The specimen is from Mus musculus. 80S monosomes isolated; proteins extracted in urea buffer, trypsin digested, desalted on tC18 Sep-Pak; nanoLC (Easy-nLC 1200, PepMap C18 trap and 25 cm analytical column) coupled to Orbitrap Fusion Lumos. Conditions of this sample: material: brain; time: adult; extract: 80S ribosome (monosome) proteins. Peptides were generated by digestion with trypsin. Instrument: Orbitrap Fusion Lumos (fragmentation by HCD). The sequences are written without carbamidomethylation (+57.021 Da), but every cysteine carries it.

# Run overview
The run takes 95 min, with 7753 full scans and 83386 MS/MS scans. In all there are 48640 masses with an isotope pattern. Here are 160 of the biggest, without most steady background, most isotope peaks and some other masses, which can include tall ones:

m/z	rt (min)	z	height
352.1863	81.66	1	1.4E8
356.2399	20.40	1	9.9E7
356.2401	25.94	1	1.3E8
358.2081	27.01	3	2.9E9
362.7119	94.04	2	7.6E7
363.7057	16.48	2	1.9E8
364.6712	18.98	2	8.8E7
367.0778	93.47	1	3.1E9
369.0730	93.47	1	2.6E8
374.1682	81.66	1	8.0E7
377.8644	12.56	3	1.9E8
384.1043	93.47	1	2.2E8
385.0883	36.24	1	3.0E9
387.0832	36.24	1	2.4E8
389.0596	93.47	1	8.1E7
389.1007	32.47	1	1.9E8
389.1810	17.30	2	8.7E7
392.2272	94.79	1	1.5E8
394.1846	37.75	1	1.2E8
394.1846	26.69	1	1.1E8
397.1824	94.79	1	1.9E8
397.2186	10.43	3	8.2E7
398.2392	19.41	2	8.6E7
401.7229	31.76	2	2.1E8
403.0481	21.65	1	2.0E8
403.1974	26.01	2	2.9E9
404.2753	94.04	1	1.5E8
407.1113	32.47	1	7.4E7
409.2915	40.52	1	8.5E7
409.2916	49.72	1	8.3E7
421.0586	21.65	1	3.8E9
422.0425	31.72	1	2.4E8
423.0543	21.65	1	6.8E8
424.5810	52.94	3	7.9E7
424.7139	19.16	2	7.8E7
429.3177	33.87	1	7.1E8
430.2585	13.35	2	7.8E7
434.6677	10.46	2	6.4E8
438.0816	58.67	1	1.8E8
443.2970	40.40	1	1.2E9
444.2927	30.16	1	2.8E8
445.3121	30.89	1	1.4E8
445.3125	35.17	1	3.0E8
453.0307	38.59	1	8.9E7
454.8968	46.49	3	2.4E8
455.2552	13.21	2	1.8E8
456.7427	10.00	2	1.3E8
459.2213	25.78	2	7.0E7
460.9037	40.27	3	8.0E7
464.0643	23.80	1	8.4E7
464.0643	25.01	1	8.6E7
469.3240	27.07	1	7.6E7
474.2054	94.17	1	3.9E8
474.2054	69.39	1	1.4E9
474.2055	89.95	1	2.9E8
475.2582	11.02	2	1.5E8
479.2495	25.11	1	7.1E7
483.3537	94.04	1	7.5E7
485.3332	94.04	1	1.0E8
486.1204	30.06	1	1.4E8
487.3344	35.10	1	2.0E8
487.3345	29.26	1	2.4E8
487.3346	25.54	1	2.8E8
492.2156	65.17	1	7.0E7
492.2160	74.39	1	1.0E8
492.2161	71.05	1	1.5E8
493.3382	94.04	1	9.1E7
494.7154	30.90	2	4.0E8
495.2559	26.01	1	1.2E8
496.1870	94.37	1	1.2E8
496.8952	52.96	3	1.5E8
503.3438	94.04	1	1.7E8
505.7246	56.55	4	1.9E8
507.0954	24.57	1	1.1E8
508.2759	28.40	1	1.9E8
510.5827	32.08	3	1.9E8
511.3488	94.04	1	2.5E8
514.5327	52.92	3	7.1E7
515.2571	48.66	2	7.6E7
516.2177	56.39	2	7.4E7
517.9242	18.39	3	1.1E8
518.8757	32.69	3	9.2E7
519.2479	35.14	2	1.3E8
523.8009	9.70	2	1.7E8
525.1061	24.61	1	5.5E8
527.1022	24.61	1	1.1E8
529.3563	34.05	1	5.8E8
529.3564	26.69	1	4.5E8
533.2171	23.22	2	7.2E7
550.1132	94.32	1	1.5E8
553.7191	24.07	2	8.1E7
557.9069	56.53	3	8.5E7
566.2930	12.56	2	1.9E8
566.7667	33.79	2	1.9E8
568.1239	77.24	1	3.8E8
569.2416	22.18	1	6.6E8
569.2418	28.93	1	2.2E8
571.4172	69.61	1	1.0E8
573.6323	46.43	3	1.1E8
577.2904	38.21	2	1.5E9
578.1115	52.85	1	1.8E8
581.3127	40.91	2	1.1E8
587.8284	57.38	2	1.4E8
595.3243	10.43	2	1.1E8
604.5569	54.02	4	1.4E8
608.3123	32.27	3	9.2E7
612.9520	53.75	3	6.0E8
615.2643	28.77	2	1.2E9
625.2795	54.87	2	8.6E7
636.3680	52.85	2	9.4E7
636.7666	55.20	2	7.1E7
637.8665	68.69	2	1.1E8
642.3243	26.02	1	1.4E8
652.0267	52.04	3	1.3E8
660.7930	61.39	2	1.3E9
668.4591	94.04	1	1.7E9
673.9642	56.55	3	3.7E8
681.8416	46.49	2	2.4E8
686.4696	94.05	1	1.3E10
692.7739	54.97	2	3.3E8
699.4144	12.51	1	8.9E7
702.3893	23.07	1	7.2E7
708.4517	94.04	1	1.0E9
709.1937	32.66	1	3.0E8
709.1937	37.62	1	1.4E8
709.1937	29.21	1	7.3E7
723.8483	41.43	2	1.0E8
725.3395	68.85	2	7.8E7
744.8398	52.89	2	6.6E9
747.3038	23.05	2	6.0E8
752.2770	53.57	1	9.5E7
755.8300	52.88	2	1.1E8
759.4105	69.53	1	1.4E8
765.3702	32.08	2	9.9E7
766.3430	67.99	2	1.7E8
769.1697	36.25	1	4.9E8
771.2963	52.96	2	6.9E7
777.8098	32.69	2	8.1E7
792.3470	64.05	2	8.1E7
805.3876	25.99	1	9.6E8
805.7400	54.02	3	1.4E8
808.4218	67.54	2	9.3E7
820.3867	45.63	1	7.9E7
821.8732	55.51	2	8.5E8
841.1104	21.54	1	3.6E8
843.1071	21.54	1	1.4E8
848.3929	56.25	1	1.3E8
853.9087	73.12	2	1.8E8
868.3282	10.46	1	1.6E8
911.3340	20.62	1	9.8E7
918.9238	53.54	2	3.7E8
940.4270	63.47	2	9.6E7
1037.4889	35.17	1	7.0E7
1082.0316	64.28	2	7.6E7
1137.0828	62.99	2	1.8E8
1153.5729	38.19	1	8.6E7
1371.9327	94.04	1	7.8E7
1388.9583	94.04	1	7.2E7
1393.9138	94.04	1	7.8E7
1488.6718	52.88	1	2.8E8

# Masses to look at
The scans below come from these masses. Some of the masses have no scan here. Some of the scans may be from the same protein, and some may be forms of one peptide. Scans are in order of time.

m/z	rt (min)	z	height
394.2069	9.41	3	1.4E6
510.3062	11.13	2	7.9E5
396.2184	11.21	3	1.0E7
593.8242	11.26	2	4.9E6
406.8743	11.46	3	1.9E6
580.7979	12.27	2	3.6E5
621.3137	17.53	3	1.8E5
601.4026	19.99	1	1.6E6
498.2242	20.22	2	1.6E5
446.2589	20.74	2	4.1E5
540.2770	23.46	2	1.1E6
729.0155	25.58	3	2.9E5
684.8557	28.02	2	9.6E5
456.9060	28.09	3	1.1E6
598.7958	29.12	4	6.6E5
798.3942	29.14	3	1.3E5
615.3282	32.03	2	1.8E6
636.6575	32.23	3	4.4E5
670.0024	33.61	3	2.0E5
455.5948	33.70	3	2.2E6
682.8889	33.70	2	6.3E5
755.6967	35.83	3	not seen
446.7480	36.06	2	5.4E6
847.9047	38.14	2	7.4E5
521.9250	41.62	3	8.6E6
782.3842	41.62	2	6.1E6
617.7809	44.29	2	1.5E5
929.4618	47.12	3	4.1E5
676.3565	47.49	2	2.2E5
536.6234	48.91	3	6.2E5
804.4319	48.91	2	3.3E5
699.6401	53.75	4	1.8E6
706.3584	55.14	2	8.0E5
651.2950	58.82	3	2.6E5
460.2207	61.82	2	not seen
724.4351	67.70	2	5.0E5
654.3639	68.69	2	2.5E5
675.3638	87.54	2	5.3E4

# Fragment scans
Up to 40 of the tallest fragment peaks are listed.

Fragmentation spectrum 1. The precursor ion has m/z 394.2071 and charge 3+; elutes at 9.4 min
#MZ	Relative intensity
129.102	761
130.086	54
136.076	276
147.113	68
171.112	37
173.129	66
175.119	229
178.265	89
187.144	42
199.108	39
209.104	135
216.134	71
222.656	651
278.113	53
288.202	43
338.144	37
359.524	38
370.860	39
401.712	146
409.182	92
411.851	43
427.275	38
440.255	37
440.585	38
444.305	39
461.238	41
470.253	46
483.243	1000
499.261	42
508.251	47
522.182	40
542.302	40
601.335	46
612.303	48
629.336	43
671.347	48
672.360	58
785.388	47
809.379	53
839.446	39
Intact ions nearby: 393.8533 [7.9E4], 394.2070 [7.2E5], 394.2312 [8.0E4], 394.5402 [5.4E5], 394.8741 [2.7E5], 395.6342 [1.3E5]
Peptide call: SKYNEDIRR
How sure: very high
What each peak is: 136.076 Imm-Y, 175.119 y1, 199.108 b2-NH3, 216.134 b2, 222.656 y3++, 278.113 YN internal, 401.712 y6++, 427.275 y3-NH3, 444.305 y3, 483.243 y7++, 522.182 YNED internal, 542.302 y4-NH3, 671.347 y5-NH3, 785.388 y6-NH3
Looks chimeric with: HAEAVAYYKK (3+, m/z 393.88): 147.113 y1, 209.104 b2, 338.144 b3, 409.182 b4, 508.251 b5, 601.335 y4

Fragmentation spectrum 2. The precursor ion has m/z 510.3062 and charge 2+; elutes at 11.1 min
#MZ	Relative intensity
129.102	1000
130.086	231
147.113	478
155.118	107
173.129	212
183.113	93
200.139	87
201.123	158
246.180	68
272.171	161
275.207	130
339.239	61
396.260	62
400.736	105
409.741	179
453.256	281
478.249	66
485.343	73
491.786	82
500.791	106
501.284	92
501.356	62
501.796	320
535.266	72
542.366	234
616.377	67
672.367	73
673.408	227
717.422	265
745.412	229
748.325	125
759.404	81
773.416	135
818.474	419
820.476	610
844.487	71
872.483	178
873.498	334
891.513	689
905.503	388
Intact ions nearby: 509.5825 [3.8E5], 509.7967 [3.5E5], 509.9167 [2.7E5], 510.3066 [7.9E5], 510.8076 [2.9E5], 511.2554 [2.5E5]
Peptide call: KAFMGPLKK
How sure: very high
What each peak is: 129.102 y1-H2O, 130.086 y1-NH3, 147.113 y1, 183.113 b2-NH3, 200.139 b2, 275.207 y2, 339.239 PLK internal, 396.260 GPLK internal, 478.249 b4, 485.343 y4, 501.796 parent-NH3++, 535.266 b5, 542.366 y5, 673.408 y6, 745.412 b7, 820.476 y7, 873.498 b8, 891.513 y8
Looks chimeric with: LSTTDRVVK (2+, m/z 509.80): 201.123 b2, 246.180 y2, 616.377 y5, 717.422 y6, 773.416 b7, 818.474 y7, 872.483 b8, 905.503 y8

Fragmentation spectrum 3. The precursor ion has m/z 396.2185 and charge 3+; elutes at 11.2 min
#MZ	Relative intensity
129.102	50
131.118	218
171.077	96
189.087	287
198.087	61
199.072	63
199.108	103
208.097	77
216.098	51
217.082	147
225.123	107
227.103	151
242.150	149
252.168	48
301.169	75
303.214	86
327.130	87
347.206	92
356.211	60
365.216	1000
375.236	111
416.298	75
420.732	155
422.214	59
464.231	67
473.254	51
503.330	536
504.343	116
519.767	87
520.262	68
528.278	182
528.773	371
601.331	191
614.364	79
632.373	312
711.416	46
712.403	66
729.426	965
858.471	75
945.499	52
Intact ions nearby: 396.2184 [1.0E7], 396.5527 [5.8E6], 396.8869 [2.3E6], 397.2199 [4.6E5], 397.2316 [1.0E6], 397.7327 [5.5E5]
Peptide call: LQSEPESIRK
How sure: very high
What each peak is: 129.102 y1-H2O, 189.087 SE-CO internal, 198.087 QS-H2O internal, 199.072 SE-H2O internal, 199.108 EP-CO internal, 216.098 QS internal, 217.082 SE internal, 225.123 b2-NH3, 227.103 EP internal, 242.150 b2, 252.168 y4++, 303.214 y2, 356.211 y6-H2O++, 365.216 y6++, 416.298 y3, 420.732 y7-H2O++, 473.254 y8++, 503.330 y4, 528.278 y9-H2O++, 528.773 y9-NH3++, 614.364 y5-H2O, 632.373 y5, 711.416 y6-H2O, 712.403 y6-NH3, 729.426 y6, 858.471 y7, 945.499 y8

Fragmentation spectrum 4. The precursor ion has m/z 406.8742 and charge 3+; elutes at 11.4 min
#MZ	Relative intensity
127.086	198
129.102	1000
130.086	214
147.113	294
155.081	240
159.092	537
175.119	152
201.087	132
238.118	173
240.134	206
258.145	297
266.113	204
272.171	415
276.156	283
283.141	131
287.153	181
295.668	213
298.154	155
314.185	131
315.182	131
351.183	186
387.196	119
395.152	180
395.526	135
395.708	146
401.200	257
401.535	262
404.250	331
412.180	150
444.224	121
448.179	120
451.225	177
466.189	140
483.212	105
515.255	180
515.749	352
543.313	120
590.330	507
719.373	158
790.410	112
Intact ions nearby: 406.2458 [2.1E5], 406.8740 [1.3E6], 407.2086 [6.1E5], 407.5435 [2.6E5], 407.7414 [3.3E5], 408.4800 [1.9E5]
Peptide call: (carb)-KQEAEWKEK
How sure: moderate
Runners-up: K(carb)QEAEWKEK, very low
The doubt is over which residue is modified.
What each peak is (top candidate): 129.102 y1-H2O, 130.086 y1-NH3, 147.113 y1, 159.092 Imm-W, 201.087 EA internal, 258.145 y2-H2O, 272.171 a2, 276.156 y2, 283.141 b2-NH3, 287.153 y4-NH3++, 295.668 y4++, 315.182 WK internal, 351.183 y5-H2O++, 387.196 y6-NH3++, 395.708 y6++, 401.200 parent-NH3+++, 401.535 parent-NH3+++ iso1, 404.250 y3, 412.180 b3-NH3, 444.224 EWK internal, 451.225 y7-H2O++, 515.255 y8-H2O++, 515.749 y8-NH3++, 590.330 y4, 719.373 y5, 790.410 y6

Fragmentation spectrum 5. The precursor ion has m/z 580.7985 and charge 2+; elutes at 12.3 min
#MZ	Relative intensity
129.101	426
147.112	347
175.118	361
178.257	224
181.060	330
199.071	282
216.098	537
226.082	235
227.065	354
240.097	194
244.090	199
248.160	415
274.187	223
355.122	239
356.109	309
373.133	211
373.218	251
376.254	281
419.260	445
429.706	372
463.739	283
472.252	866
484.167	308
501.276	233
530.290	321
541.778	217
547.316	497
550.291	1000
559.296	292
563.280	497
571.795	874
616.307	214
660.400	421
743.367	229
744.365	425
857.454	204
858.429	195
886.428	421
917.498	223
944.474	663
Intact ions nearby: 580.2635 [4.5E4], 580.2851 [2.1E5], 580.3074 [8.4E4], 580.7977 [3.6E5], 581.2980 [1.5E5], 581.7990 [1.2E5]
Peptide call: QDEQLQK(carb)TK
How sure: high
What each peak is: 129.101 y1-H2O, 147.112 y1, 216.098 a2, 226.082 b2-H2O, 227.065 b2-NH3, 244.090 b2, 248.160 y2, 355.122 b3-H2O, 356.109 b3-NH3, 373.133 b3, 419.260 y3, 484.167 b4-NH3, 530.290 y4-NH3, 547.316 y4, 571.795 parent-H2O++, 660.400 y5, 917.498 y7

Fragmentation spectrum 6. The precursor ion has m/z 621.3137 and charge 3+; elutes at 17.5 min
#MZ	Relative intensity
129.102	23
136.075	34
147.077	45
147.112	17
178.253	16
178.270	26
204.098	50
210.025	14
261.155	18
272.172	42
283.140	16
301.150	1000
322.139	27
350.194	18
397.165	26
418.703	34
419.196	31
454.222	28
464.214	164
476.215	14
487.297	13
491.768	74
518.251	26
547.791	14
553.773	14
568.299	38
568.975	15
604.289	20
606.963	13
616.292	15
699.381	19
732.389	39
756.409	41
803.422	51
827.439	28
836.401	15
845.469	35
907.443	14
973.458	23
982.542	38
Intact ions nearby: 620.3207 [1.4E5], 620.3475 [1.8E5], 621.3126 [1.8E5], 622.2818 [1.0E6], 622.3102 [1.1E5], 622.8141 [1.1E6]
Peptide call: LREHGNEAQAGPDAALGR
How sure: high
What each peak is: 350.194 y7++, 418.703 b7++, 454.222 b8++, 487.297 y5, 518.251 b9++, 553.773 b10++, 699.381 y7, 756.409 y8, 827.439 y9, 836.401 b7, 907.443 b8

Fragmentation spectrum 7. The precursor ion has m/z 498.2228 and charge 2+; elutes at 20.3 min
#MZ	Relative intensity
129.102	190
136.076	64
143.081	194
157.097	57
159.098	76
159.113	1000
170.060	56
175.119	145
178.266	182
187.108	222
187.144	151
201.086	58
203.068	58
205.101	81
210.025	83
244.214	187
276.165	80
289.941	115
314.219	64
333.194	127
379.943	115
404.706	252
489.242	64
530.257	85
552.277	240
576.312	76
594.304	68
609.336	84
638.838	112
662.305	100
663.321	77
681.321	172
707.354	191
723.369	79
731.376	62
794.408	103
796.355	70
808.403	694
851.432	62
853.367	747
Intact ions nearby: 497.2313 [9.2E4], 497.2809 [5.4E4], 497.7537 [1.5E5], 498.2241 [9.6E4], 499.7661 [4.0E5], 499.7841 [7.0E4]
Peptide call: AAGDEFETR
How sure: very high
What each peak is: 143.081 b2, 175.119 y1, 276.165 y2, 552.277 y4, 681.321 y5, 796.355 y6, 853.367 y7

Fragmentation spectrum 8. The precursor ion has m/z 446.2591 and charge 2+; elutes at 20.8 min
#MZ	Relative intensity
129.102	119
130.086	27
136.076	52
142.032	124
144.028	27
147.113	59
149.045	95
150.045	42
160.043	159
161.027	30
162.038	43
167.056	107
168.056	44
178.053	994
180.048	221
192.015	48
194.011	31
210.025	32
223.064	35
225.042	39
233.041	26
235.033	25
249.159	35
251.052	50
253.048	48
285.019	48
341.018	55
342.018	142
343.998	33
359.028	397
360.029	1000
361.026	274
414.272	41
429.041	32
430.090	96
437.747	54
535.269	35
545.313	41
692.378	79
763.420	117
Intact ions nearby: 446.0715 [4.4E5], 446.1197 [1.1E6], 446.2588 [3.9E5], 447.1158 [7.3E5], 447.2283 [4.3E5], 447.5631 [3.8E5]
Against scan 2, the neutral mass is about 128.09 Da lighter. Shared peaks include scan 2's b5 and y1. Shifted by that mass: scan 2's y5 to 414.272 (y4 here), y6 to 545.313 (y5 here), y7 to 692.378 (y6 here), y8 to 763.420 (y7 here).
Peptide call: KAFMGPLK
How sure: high
What each peak is: 129.102 y1-H2O, 130.086 y1-NH3, 147.113 y1, 414.272 y4, 437.747 parent-NH3++, 535.269 b5, 545.313 y5, 692.378 y6, 763.420 y7

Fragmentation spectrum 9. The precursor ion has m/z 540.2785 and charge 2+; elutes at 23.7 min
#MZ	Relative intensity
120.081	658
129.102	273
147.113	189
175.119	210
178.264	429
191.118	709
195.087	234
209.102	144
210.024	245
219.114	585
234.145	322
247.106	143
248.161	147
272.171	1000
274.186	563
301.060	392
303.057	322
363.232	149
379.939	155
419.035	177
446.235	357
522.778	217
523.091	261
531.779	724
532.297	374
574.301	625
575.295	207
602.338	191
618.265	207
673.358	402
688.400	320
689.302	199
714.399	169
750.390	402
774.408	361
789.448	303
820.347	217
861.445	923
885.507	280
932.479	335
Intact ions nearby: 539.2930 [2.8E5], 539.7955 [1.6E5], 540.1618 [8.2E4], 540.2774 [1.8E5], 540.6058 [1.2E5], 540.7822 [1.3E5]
Peptide call: FASTVQGDVR
How sure: very high
What each peak is: 120.081 Imm-F, 175.119 y1, 191.118 a2, 219.114 b2, 274.186 y2, 446.235 y4, 673.358 y6, 774.408 y7, 861.445 y8, 932.479 y9

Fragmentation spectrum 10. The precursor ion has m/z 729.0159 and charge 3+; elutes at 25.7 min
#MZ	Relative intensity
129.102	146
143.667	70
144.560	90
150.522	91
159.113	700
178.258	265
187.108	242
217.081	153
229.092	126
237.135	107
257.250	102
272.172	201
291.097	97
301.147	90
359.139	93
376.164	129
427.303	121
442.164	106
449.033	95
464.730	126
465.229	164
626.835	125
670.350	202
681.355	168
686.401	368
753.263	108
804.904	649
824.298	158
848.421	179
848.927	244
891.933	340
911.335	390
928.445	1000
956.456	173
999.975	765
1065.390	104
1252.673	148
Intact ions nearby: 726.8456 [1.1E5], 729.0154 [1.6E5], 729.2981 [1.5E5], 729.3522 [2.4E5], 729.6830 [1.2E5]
Peptide call: SVSESSPGDSPVKPPEGSSGAAR
How sure: high
What each peak is: 159.113 a2, 187.108 b2, 217.081 SE internal, 464.730 y10++, 626.835 y13++, 670.350 y14++, 804.904 y17++, 848.421 y18++, 848.927 y18++ iso1, 891.933 y19++, 928.445 y10, 956.456 y20++, 999.975 y21++, 1252.673 y13

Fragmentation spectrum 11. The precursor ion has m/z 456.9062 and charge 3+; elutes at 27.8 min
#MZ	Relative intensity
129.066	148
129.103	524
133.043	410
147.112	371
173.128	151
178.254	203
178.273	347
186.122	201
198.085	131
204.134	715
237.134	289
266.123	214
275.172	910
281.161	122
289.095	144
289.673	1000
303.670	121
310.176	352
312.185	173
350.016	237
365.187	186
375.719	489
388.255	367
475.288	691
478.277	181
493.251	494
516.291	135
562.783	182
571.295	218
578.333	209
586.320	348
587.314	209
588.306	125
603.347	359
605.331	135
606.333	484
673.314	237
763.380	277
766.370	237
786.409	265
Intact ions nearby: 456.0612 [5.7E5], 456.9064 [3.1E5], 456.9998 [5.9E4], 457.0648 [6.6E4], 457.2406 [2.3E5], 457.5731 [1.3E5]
Peptide call: GAVHQLCQSLAGK
How sure: very high
What each peak is: 129.066 b2, 129.103 y1-H2O, 133.043 Imm-C(cam), 147.112 y1, 186.122 y2-H2O, 204.134 y2, 237.134 VH internal, 266.123 HQ internal, 275.172 y3, 289.095 CQ internal, 303.670 b6++, 365.187 b4, 388.255 y4, 475.288 y5, 478.277 VHQL internal, 493.251 b5, 562.783 y10-NH3++, 571.295 y10++, 586.320 y6-NH3, 603.347 y6, 606.333 b6, 763.380 y7, 766.370 b7

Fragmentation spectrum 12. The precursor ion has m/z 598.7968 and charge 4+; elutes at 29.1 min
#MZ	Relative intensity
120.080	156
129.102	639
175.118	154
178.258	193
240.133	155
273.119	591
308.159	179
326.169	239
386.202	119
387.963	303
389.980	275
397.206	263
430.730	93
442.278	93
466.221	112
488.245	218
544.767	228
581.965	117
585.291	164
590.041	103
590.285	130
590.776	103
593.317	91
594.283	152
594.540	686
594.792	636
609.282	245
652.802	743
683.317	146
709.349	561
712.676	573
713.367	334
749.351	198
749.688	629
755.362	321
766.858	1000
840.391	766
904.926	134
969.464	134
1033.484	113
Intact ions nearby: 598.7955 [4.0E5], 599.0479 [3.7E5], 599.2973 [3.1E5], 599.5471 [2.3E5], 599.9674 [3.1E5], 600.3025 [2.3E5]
Peptide call: KQAQEKFDLSENCSERPGLR
How sure: very high
What each peak is: 120.080 b2-H2O++, 175.118 y1, 240.133 b2-NH3, 386.202 QEK internal, 430.730 b7++, 442.278 y4, 488.245 b8++, 544.767 y9++, 585.291 b5, 594.283 parent-H2O++++, 594.540 parent-NH3++++, 594.792 parent-NH3++++ iso1, 609.282 y10++, 652.802 y11++, 683.317 b17+++, 709.349 y12++, 712.676 y18+++, 755.362 y19+++, 766.858 y13++, 840.391 y14++

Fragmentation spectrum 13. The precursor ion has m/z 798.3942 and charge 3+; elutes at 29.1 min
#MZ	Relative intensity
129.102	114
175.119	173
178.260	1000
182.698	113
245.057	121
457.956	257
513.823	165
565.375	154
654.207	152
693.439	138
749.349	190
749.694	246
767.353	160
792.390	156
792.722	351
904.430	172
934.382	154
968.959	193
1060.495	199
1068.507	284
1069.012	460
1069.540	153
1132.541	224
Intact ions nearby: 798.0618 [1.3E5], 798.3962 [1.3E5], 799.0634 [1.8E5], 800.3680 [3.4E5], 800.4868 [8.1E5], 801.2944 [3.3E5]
Peptide call: KQAQEKFDLSENCSERPGLR as its M+1 isotope
How sure: high
What each peak is: 175.119 y1, 792.390 parent-NH3+++, 792.722 parent-NH3+++ iso1, 904.430 y15++, 968.959 y16++, 1068.507 y18++, 1069.012 y18++ iso1, 1132.541 y19++

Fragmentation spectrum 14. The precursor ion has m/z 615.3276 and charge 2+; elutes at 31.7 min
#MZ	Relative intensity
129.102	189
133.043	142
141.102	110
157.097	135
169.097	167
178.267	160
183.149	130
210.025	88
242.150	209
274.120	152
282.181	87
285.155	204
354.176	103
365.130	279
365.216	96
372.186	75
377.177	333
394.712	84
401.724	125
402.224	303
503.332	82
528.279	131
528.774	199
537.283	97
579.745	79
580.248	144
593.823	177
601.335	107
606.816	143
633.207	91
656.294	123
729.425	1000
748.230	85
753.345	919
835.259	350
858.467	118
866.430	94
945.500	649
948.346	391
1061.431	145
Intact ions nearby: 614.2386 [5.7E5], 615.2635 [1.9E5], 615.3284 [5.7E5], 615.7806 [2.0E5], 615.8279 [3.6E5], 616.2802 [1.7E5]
Compared with scan 3, this peptide measures about 43.01 Da heavier. The peaks in common include that scan's y4, y6, y6++, y7 and y8. Moved by the same mass: scan 3's b2 to 285.155.
Peptide call: (carb)-LQSEPESIRK
How sure: high
What each peak is: 129.102 a1, 157.097 b1, 285.155 b2, 354.176 b3-H2O, 365.216 y6++, 372.186 b3, 503.332 y4, 528.279 y9-H2O++, 528.774 y9-NH3++, 537.283 y9++, 606.816 parent-NH3++, 729.425 y6, 858.467 y7, 945.500 y8

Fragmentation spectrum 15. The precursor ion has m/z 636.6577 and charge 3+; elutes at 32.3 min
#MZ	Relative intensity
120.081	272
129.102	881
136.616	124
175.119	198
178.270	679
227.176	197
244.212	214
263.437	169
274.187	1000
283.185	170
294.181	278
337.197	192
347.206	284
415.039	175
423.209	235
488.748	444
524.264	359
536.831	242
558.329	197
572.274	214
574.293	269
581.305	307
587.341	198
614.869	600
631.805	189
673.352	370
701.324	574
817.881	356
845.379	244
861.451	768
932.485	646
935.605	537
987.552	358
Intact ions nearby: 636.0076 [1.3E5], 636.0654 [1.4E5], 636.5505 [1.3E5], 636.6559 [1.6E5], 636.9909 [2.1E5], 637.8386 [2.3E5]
Compared with scan 9, the neutral mass is about 828.41 Da heavier. Recurring here: that scan's y1, y2, y6, y8 and y9.
Peptide call: TRENAEKFASTVQGDVR
How sure: very high
What each peak is: 120.081 Imm-F, 175.119 y1, 274.187 y2, 347.206 KFA internal, 488.748 b8++, 524.264 b9++, 572.274 b5, 574.293 y5, 673.352 y6, 701.324 b6, 817.881 b15++, 861.451 y8, 932.485 y9

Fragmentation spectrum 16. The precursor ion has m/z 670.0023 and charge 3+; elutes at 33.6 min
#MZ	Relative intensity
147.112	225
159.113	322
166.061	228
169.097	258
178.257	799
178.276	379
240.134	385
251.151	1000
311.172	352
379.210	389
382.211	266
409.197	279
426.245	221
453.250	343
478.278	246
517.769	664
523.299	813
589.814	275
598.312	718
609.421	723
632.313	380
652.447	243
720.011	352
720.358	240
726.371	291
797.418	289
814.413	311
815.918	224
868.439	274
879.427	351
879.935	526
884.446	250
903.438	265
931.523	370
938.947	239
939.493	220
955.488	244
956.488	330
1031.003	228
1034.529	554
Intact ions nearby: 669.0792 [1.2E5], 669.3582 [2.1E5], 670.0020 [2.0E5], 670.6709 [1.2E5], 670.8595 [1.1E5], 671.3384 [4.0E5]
Peptide call: LHQVYFDAPSCVKGGTTK
How sure: high
What each peak is: 147.112 y1, 251.151 b2, 379.210 b3, 478.278 b4, 517.769 y10++, 632.313 y17+++, 879.427 y16++, 879.935 y16++ iso1, 903.438 b7, 938.947 y17-H2O++, 1034.529 y10

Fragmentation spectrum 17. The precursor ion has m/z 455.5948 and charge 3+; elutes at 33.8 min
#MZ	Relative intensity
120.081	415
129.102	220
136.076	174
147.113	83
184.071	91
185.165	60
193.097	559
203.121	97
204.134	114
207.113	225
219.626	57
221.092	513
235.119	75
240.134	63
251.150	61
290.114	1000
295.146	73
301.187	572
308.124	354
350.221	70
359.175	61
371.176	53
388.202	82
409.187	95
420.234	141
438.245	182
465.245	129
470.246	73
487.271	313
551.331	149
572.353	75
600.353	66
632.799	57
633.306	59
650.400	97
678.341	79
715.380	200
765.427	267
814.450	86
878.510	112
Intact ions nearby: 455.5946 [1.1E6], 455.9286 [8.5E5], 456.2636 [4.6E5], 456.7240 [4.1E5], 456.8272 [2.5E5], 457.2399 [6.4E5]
Peptide call: KQMVIDVLHPGK
How sure: very high
What each peak is: 120.081 b2-H2O++, 129.102 y1-H2O, 147.113 y1, 204.134 y2, 219.626 y4++, 235.119 HP internal, 240.134 b2-NH3, 251.150 LH internal, 301.187 y3, 350.221 VLH internal, 359.175 QMV internal, 371.176 b3-NH3, 388.202 b3, 420.234 y4-H2O, 438.245 y4, 465.245 DVLH internal, 470.246 b4-NH3, 487.271 b4, 551.331 y5, 600.353 b5, 650.400 y6, 715.380 b6, 765.427 y7, 814.450 b7, 878.510 y8

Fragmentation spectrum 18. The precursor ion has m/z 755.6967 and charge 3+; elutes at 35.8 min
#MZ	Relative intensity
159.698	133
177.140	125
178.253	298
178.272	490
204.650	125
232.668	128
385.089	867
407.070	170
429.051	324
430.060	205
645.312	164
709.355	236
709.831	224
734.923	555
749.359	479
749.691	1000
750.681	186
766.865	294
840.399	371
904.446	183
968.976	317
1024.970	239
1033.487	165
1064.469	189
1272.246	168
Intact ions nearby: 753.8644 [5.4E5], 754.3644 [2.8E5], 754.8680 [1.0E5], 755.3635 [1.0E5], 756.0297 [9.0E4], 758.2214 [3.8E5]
Peptide call: QAQEKFDLSENCSERPGLR as its M+1 isotope
How sure: high
What each peak is: 709.355 y12++, 749.359 parent-H2O+++, 749.691 parent-NH3+++, 766.865 y13++, 840.399 y14++, 904.446 y15++, 968.976 y16++

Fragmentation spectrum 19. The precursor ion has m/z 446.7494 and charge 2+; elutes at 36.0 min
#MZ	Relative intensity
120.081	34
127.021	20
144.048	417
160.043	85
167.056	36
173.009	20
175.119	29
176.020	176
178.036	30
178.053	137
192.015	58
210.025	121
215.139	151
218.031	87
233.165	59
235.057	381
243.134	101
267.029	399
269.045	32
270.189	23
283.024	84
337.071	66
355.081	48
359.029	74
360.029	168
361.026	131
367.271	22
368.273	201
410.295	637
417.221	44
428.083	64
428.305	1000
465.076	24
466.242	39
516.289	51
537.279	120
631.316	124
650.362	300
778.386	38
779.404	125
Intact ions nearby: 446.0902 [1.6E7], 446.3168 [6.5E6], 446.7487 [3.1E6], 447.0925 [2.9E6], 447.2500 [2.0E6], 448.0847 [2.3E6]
Peptide call: LELAQYR
How sure: very high
What each peak is: 175.119 y1, 215.139 a2, 243.134 b2, 466.242 y3, 537.279 y4, 650.362 y5, 779.404 y6
Looks chimeric with: LFDVGGQR (2+, m/z 446.24): 417.221 y4, 516.289 y5, 631.316 y6, 778.386 y7

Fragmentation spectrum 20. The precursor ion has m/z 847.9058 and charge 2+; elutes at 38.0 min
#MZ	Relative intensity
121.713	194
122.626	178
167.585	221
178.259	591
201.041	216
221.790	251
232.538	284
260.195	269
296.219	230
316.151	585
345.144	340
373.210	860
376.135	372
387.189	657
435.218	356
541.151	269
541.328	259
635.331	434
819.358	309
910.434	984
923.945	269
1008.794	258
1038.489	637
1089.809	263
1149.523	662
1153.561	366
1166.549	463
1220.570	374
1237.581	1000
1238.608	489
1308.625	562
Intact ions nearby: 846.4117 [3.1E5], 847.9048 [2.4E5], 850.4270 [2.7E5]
Peptide call: SDIAAAQQSGMSLSNSK
How sure: very high
What each peak is: 316.151 b3, 387.189 b4, 435.218 y4, 635.331 y6, 910.434 y9, 1038.489 y10, 1149.523 y11-NH3, 1166.549 y11, 1220.570 y12-NH3, 1237.581 y12, 1308.625 y13

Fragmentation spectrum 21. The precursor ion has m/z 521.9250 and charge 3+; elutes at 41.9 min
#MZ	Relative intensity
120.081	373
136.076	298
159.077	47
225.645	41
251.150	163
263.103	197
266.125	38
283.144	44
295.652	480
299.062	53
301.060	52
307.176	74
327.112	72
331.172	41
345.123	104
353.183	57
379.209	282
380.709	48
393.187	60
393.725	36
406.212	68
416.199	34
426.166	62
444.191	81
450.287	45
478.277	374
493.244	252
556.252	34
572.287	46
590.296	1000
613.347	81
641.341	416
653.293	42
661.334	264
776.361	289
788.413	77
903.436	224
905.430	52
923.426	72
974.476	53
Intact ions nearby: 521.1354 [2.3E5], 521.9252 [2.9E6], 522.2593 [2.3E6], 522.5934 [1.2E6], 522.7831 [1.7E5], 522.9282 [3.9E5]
Against scan 16, this peptide measures about 444.23 Da lighter. Recurring here: scan 16's b2, b3, b4 and b7. Shifted by that mass, divided by the ion's charge: that scan's y10 to 590.296 (y5 here), y10++ to 295.652 (y5++ here).
Peptide call: LHQVYFDAPSCVK
How sure: very high
What each peak is: 120.081 Imm-F, 136.076 Imm-Y, 251.150 b2, 263.103 FD internal, 266.125 HQ internal, 295.652 y5++, 327.112 PSC-H2O internal, 331.172 y6++, 345.123 PSC internal, 379.209 b3, 406.212 y3, 426.166 YFD internal, 444.191 PSCV internal, 478.277 b4, 493.244 y4, 572.287 y5-H2O, 590.296 y5, 613.347 a5, 641.341 b5, 661.334 y6, 776.361 y7, 788.413 b6, 903.436 b7, 923.426 y8, 974.476 b8

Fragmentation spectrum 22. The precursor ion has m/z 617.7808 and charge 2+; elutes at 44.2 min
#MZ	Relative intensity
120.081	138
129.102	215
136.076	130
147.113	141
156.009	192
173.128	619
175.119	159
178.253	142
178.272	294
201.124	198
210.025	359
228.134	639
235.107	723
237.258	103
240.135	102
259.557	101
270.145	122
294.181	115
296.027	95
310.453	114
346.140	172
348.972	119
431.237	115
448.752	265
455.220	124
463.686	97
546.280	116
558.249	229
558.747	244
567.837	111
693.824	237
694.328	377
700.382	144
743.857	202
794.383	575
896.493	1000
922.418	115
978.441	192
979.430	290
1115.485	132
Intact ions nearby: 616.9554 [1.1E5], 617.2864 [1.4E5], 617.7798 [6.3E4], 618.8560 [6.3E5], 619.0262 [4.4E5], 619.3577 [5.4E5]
Peptide call: unassigned

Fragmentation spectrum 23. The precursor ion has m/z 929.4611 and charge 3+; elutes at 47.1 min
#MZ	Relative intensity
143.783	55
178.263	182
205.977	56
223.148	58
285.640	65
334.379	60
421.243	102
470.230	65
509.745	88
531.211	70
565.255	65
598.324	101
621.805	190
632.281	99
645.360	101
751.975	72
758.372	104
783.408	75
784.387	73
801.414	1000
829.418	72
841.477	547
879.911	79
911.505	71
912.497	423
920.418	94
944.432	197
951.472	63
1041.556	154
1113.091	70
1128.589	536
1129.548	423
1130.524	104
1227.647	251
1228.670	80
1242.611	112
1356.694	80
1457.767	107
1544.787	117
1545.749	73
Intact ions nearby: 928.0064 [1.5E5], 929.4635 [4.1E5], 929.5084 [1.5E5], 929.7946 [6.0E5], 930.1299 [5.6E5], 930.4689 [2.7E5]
Peptide call: (ac)-ATDNSKVADGQISTEVSEAPVASDKPK
How sure: very high
What each peak is: 421.243 y8++, 531.211 b5, 565.255 b11++, 621.805 b12++, 645.360 y6, 758.372 b7, 801.414 a8, 829.418 b8, 841.477 y8, 912.497 y9, 944.432 b9, 1041.556 y10, 1128.589 y11, 1227.647 y12, 1242.611 b12, 1356.694 y13, 1457.767 y14, 1544.787 y15

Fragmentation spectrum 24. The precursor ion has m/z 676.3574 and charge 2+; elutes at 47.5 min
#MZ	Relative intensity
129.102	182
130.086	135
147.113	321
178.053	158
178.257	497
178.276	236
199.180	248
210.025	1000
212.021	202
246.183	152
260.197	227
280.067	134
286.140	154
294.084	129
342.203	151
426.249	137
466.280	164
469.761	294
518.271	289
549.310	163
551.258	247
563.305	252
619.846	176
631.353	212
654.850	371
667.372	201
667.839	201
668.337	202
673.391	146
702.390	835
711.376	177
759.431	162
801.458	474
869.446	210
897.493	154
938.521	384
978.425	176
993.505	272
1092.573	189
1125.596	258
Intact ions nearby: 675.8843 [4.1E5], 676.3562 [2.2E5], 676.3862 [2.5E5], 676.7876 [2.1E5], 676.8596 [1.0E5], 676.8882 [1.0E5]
Peptide call: (carb)-ELQHVALGGAGTR
How sure: moderate
What each peak is: 286.140 b2, 469.761 y10++, 518.271 y6, 551.258 b4, 631.353 y7, 667.839 parent-NH3++, 668.337 parent-NH3++ iso1, 702.390 y8, 801.458 y9, 938.521 y10

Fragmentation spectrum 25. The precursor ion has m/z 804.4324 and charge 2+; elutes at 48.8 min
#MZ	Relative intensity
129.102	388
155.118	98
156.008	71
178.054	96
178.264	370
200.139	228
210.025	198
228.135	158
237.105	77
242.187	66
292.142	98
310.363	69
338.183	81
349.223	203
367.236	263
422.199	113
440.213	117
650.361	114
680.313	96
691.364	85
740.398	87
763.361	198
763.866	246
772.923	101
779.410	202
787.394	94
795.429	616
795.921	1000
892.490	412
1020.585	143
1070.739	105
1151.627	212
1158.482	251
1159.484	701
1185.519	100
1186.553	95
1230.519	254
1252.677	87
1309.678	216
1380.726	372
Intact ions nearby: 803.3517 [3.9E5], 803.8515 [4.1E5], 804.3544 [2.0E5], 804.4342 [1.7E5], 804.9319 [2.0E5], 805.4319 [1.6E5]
Peptide call: QVAGTMKLELAQYR
How sure: very high
What each peak is: 200.139 a2, 228.135 b2, 242.187 KL internal, 338.183 y2, 440.213 b5-NH3, 650.361 y5, 740.398 y13++, 779.410 y6, 795.429 parent-H2O++, 795.921 parent-NH3++, 892.490 y7, 1020.585 y8, 1151.627 y9, 1252.677 y10, 1380.726 y12

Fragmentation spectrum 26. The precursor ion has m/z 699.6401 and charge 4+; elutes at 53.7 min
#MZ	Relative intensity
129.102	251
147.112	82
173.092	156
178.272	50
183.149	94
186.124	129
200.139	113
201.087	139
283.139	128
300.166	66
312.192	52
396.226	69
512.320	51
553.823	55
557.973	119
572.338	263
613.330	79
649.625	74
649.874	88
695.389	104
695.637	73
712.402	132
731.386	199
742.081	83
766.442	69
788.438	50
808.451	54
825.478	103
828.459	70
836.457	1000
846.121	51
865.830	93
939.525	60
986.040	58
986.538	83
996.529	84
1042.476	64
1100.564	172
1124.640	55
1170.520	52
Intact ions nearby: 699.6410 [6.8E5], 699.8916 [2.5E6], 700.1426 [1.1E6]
Peptide call: AENGKLVINGKPITIFQERDPTNIK
How sure: very high
What each peak is: 129.102 y1-H2O, 147.112 y1, 173.092 a2, 186.124 GK internal, 201.087 b2, 300.166 NGK internal, 312.192 PIT internal, 553.823 b11-H2O++, 557.973 y14+++, 572.338 y5, 613.330 b6, 649.625 y23++++, 649.874 y23++++ iso1, 695.389 y18+++, 712.402 b7, 731.386 y12++, 742.081 b20+++, 766.442 b15-NH3++, 808.451 b8-NH3, 825.478 b8, 836.457 y14++, 846.121 b23+++, 865.830 y23+++, 939.525 b9, 986.040 y17++, 986.538 y17++ iso1, 1100.564 y9, 1124.640 b11

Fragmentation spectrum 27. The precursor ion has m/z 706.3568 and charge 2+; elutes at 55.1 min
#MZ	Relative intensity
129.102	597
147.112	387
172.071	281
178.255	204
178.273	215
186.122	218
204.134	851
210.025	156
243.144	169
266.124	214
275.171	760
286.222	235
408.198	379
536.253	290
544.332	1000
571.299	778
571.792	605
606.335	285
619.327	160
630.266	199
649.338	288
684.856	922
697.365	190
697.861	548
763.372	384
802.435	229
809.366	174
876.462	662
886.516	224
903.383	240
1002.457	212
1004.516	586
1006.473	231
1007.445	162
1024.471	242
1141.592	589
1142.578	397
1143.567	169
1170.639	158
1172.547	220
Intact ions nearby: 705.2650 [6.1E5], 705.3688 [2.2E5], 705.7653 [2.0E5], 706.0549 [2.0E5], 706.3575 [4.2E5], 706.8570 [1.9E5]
Against scan 11, the neutral mass is about 43.00 Da heavier. Recurring here: that scan's y1, y2, y3, y7 and y10++. Moved by the same mass: scan 11's b2 to 172.071, b4 to 408.198, b5 to 536.253, b6 to 649.338, b7 to 809.366.
Peptide call: (carb)-GAVHQLCQSLAGK
How sure: moderate
What each peak is: 129.102 y1-H2O, 147.112 y1, 172.071 b2, 186.122 y2-H2O, 204.134 y2, 243.144 a3, 266.124 HQ internal, 275.171 y3, 408.198 b4, 536.253 b5, 571.299 y10++, 649.338 b6, 697.365 parent-H2O++, 763.372 y7, 809.366 b7, 876.462 y8, 1004.516 y9, 1007.445 b9-NH3, 1024.471 b9, 1141.592 y10

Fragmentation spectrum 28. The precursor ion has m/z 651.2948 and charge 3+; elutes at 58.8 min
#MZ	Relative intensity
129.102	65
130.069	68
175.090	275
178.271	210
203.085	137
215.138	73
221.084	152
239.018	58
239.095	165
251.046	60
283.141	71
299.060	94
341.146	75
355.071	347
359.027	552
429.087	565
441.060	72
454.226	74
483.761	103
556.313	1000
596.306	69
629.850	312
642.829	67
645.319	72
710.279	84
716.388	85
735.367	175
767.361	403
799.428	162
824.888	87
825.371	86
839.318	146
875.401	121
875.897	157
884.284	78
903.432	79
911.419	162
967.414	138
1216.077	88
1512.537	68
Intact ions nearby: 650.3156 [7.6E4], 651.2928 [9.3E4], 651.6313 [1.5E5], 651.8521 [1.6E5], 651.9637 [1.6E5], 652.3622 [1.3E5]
Peptide call: MATDPENIIKEMPM(ox)CR
How sure: low
Runners-up: MATDPENIIKEM(ox)PMCR, very low
The doubt is over which residue is modified.
What each peak is (top candidate): 175.090 a2, 203.085 b2, 341.146 PEN internal, 454.226 PENI internal, 645.319 y10-H2O++, 710.279 y5, 735.367 y12-CH4SO++, 767.361 y12++, 824.888 y13++, 839.318 y6, 875.401 y14++, 875.897 y14++ iso1, 967.414 y7

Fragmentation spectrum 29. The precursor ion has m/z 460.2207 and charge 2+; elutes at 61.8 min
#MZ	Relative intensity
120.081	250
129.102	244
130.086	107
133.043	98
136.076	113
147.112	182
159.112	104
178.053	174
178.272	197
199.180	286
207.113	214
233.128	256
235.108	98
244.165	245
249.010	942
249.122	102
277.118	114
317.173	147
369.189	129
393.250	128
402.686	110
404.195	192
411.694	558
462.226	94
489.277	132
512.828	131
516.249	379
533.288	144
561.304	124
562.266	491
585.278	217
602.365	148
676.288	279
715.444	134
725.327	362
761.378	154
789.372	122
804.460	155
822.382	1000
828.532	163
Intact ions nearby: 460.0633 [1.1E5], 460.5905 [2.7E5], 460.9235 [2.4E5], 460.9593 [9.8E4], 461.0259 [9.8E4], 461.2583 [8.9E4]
Peptide call: ELLCCPK
How sure: moderate
Runners-up: ELDASQEK, very low
The evidence is split between these peptides.
What each peak is (top candidate): 129.102 y1-H2O, 130.086 y1-NH3, 133.043 Imm-C(cam), 147.112 y1, 244.165 y2, 404.195 y3, 516.249 b4, 676.288 b5

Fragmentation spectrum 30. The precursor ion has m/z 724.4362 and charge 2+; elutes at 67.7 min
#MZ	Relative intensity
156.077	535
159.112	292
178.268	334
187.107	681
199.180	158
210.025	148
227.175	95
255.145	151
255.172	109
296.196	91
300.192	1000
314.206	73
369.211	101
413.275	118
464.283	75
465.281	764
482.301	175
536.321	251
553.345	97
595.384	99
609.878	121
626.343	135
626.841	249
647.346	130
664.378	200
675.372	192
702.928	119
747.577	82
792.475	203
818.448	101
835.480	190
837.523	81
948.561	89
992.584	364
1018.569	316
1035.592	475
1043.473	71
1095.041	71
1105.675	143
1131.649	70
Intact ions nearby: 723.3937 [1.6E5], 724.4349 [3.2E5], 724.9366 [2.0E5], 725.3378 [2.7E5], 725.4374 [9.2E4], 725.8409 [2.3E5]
Peptide call: SVLISLK(carb)QAPLVH
How sure: high
What each peak is: 156.077 y1, 159.112 a2, 187.107 b2, 199.180 LI-CO internal, 227.175 LI internal, 255.145 y2, 296.196 LIS-H2O internal, 300.192 b3, 314.206 LIS internal, 413.275 b4, 465.281 y4, 482.301 b5-H2O, 536.321 y5, 595.384 b6-H2O, 647.346 y6-NH3, 664.378 y6, 818.448 y7-NH3, 835.480 y7, 948.561 y8, 1018.569 y9-NH3, 1035.592 y9, 1131.649 y10-NH3

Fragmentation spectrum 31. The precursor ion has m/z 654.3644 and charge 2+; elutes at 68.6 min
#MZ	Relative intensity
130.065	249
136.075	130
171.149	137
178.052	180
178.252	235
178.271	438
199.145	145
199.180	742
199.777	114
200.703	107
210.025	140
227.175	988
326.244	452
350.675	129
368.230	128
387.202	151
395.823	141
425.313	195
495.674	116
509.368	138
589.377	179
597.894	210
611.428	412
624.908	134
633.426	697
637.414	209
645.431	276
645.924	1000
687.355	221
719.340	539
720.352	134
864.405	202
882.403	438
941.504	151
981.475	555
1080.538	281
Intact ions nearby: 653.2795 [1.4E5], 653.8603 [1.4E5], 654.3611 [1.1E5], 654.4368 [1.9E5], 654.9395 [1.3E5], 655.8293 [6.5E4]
Peptide call: unknown

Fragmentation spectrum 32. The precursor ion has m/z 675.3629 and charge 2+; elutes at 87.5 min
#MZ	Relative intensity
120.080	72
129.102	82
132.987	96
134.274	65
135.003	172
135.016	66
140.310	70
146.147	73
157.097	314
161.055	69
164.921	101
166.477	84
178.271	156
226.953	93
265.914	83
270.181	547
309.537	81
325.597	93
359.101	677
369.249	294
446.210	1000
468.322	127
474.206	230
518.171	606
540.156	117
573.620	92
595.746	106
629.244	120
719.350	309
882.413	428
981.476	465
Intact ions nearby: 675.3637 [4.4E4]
Peptide call: unassigned

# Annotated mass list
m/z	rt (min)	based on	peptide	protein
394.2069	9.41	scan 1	SKYNEDIRR	Fis1
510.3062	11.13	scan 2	KAFMGPLKK	Rpl3
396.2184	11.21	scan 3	LQSEPESIRK	Clta
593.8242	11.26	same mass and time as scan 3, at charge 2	LQSEPESIRK	Clta
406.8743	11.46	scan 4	(carb)-KQEAEWKEK (site uncertain)	Clta
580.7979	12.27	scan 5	QDEQLQK(carb)TK	Clta
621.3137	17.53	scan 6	LREHGNEAQAGPDAALGR	a variant or close relative of Bpnt1
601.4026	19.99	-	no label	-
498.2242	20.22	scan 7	AAGDEFETR	Bcl-2-like protein 2 (D3Z5F7)
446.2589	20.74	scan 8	KAFMGPLK	Rpl3
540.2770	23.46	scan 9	FASTVQGDVR	Crym
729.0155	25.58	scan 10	SVSESSPGDSPVKPPEGSSGAAR	Caskin1
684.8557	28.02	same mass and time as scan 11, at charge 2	GAVHQLCQSLAGK	Qdpr
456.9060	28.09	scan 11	GAVHQLCQSLAGK	Qdpr
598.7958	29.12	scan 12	KQAQEKFDLSENCSERPGLR	Dctn1
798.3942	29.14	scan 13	KQAQEKFDLSENCSERPGLR as its M+1 isotope	Dctn1
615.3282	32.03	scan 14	(carb)-LQSEPESIRK	Clta
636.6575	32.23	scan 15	TRENAEKFASTVQGDVR	Crym
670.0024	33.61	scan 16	LHQVYFDAPSCVKGGTTK	Syp
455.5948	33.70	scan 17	KQMVIDVLHPGK	Rps24
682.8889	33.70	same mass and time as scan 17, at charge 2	KQMVIDVLHPGK	Rps24
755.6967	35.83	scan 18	QAQEKFDLSENCSERPGLR as its M+1 isotope	Dctn1
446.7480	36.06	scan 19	LELAQYR	Atp5f1a
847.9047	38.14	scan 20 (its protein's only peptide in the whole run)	SDIAAAQQSGMSLSNSK	Septin8 (rests on one peptide)
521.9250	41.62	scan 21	LHQVYFDAPSCVK	Syp
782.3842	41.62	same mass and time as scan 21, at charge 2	LHQVYFDAPSCVK	Syp
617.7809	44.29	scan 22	no label	-
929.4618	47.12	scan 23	(ac)-ATDNSKVADGQISTEVSEAPVASDKPK	Slc6a1
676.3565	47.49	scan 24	(carb)-ELQHVALGGAGTR (uncertain)	Scamp3, if the peptide is right
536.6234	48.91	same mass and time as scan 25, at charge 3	QVAGTMKLELAQYR	Atp5f1a
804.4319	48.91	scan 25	QVAGTMKLELAQYR	Atp5f1a
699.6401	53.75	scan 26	AENGKLVINGKPITIFQERDPTNIK	Gapdh
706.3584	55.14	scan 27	(carb)-GAVHQLCQSLAGK (uncertain)	Qdpr, if the peptide is right
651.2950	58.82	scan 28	MATDPENIIKEMPM(ox)CR (site uncertain)	Syp
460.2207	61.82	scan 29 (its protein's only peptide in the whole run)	ELLCCPK (uncertain)	Scrg1, if the peptide is right (rests on one peptide)
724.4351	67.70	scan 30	SVLISLK(carb)QAPLVH	Clta
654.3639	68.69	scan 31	no label	-
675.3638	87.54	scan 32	no label	-

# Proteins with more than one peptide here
- Scans 2 and 8: 2 peptides of Large ribosomal subunit protein uL3 (Rpl3, P27659). These scans cover residues 386-394 of its 403 residues.
- Scans 3, 4, 5, 14 and 30: 4 peptides of Clathrin light chain A (Clta, O08585). These scans cover residues 102-111, 129-137, 149-157 and 223-235 of its 235 residues.
- Scans 9 and 15: 2 peptides of Ketimine reductase mu-crystallin (Crym, O54983). These scans cover residues 169-185 of its 313 residues.
- Scans 12, 13 and 18: 2 peptides of Dynactin subunit 1 (Dctn1, O08788). These scans cover residues 624-643 of its 1281 residues.
- Scans 16, 21 and 28: 3 peptides of Synaptophysin (Syp, Q62277). These scans cover residues 77-94 and 170-185 of its 314 residues.
- Scans 19 and 25: 2 peptides of ATP synthase F(1) complex subunit alpha, mitochondrial (Atp5f1a, Q03265). These scans cover residues 428-441 of its 553 residues.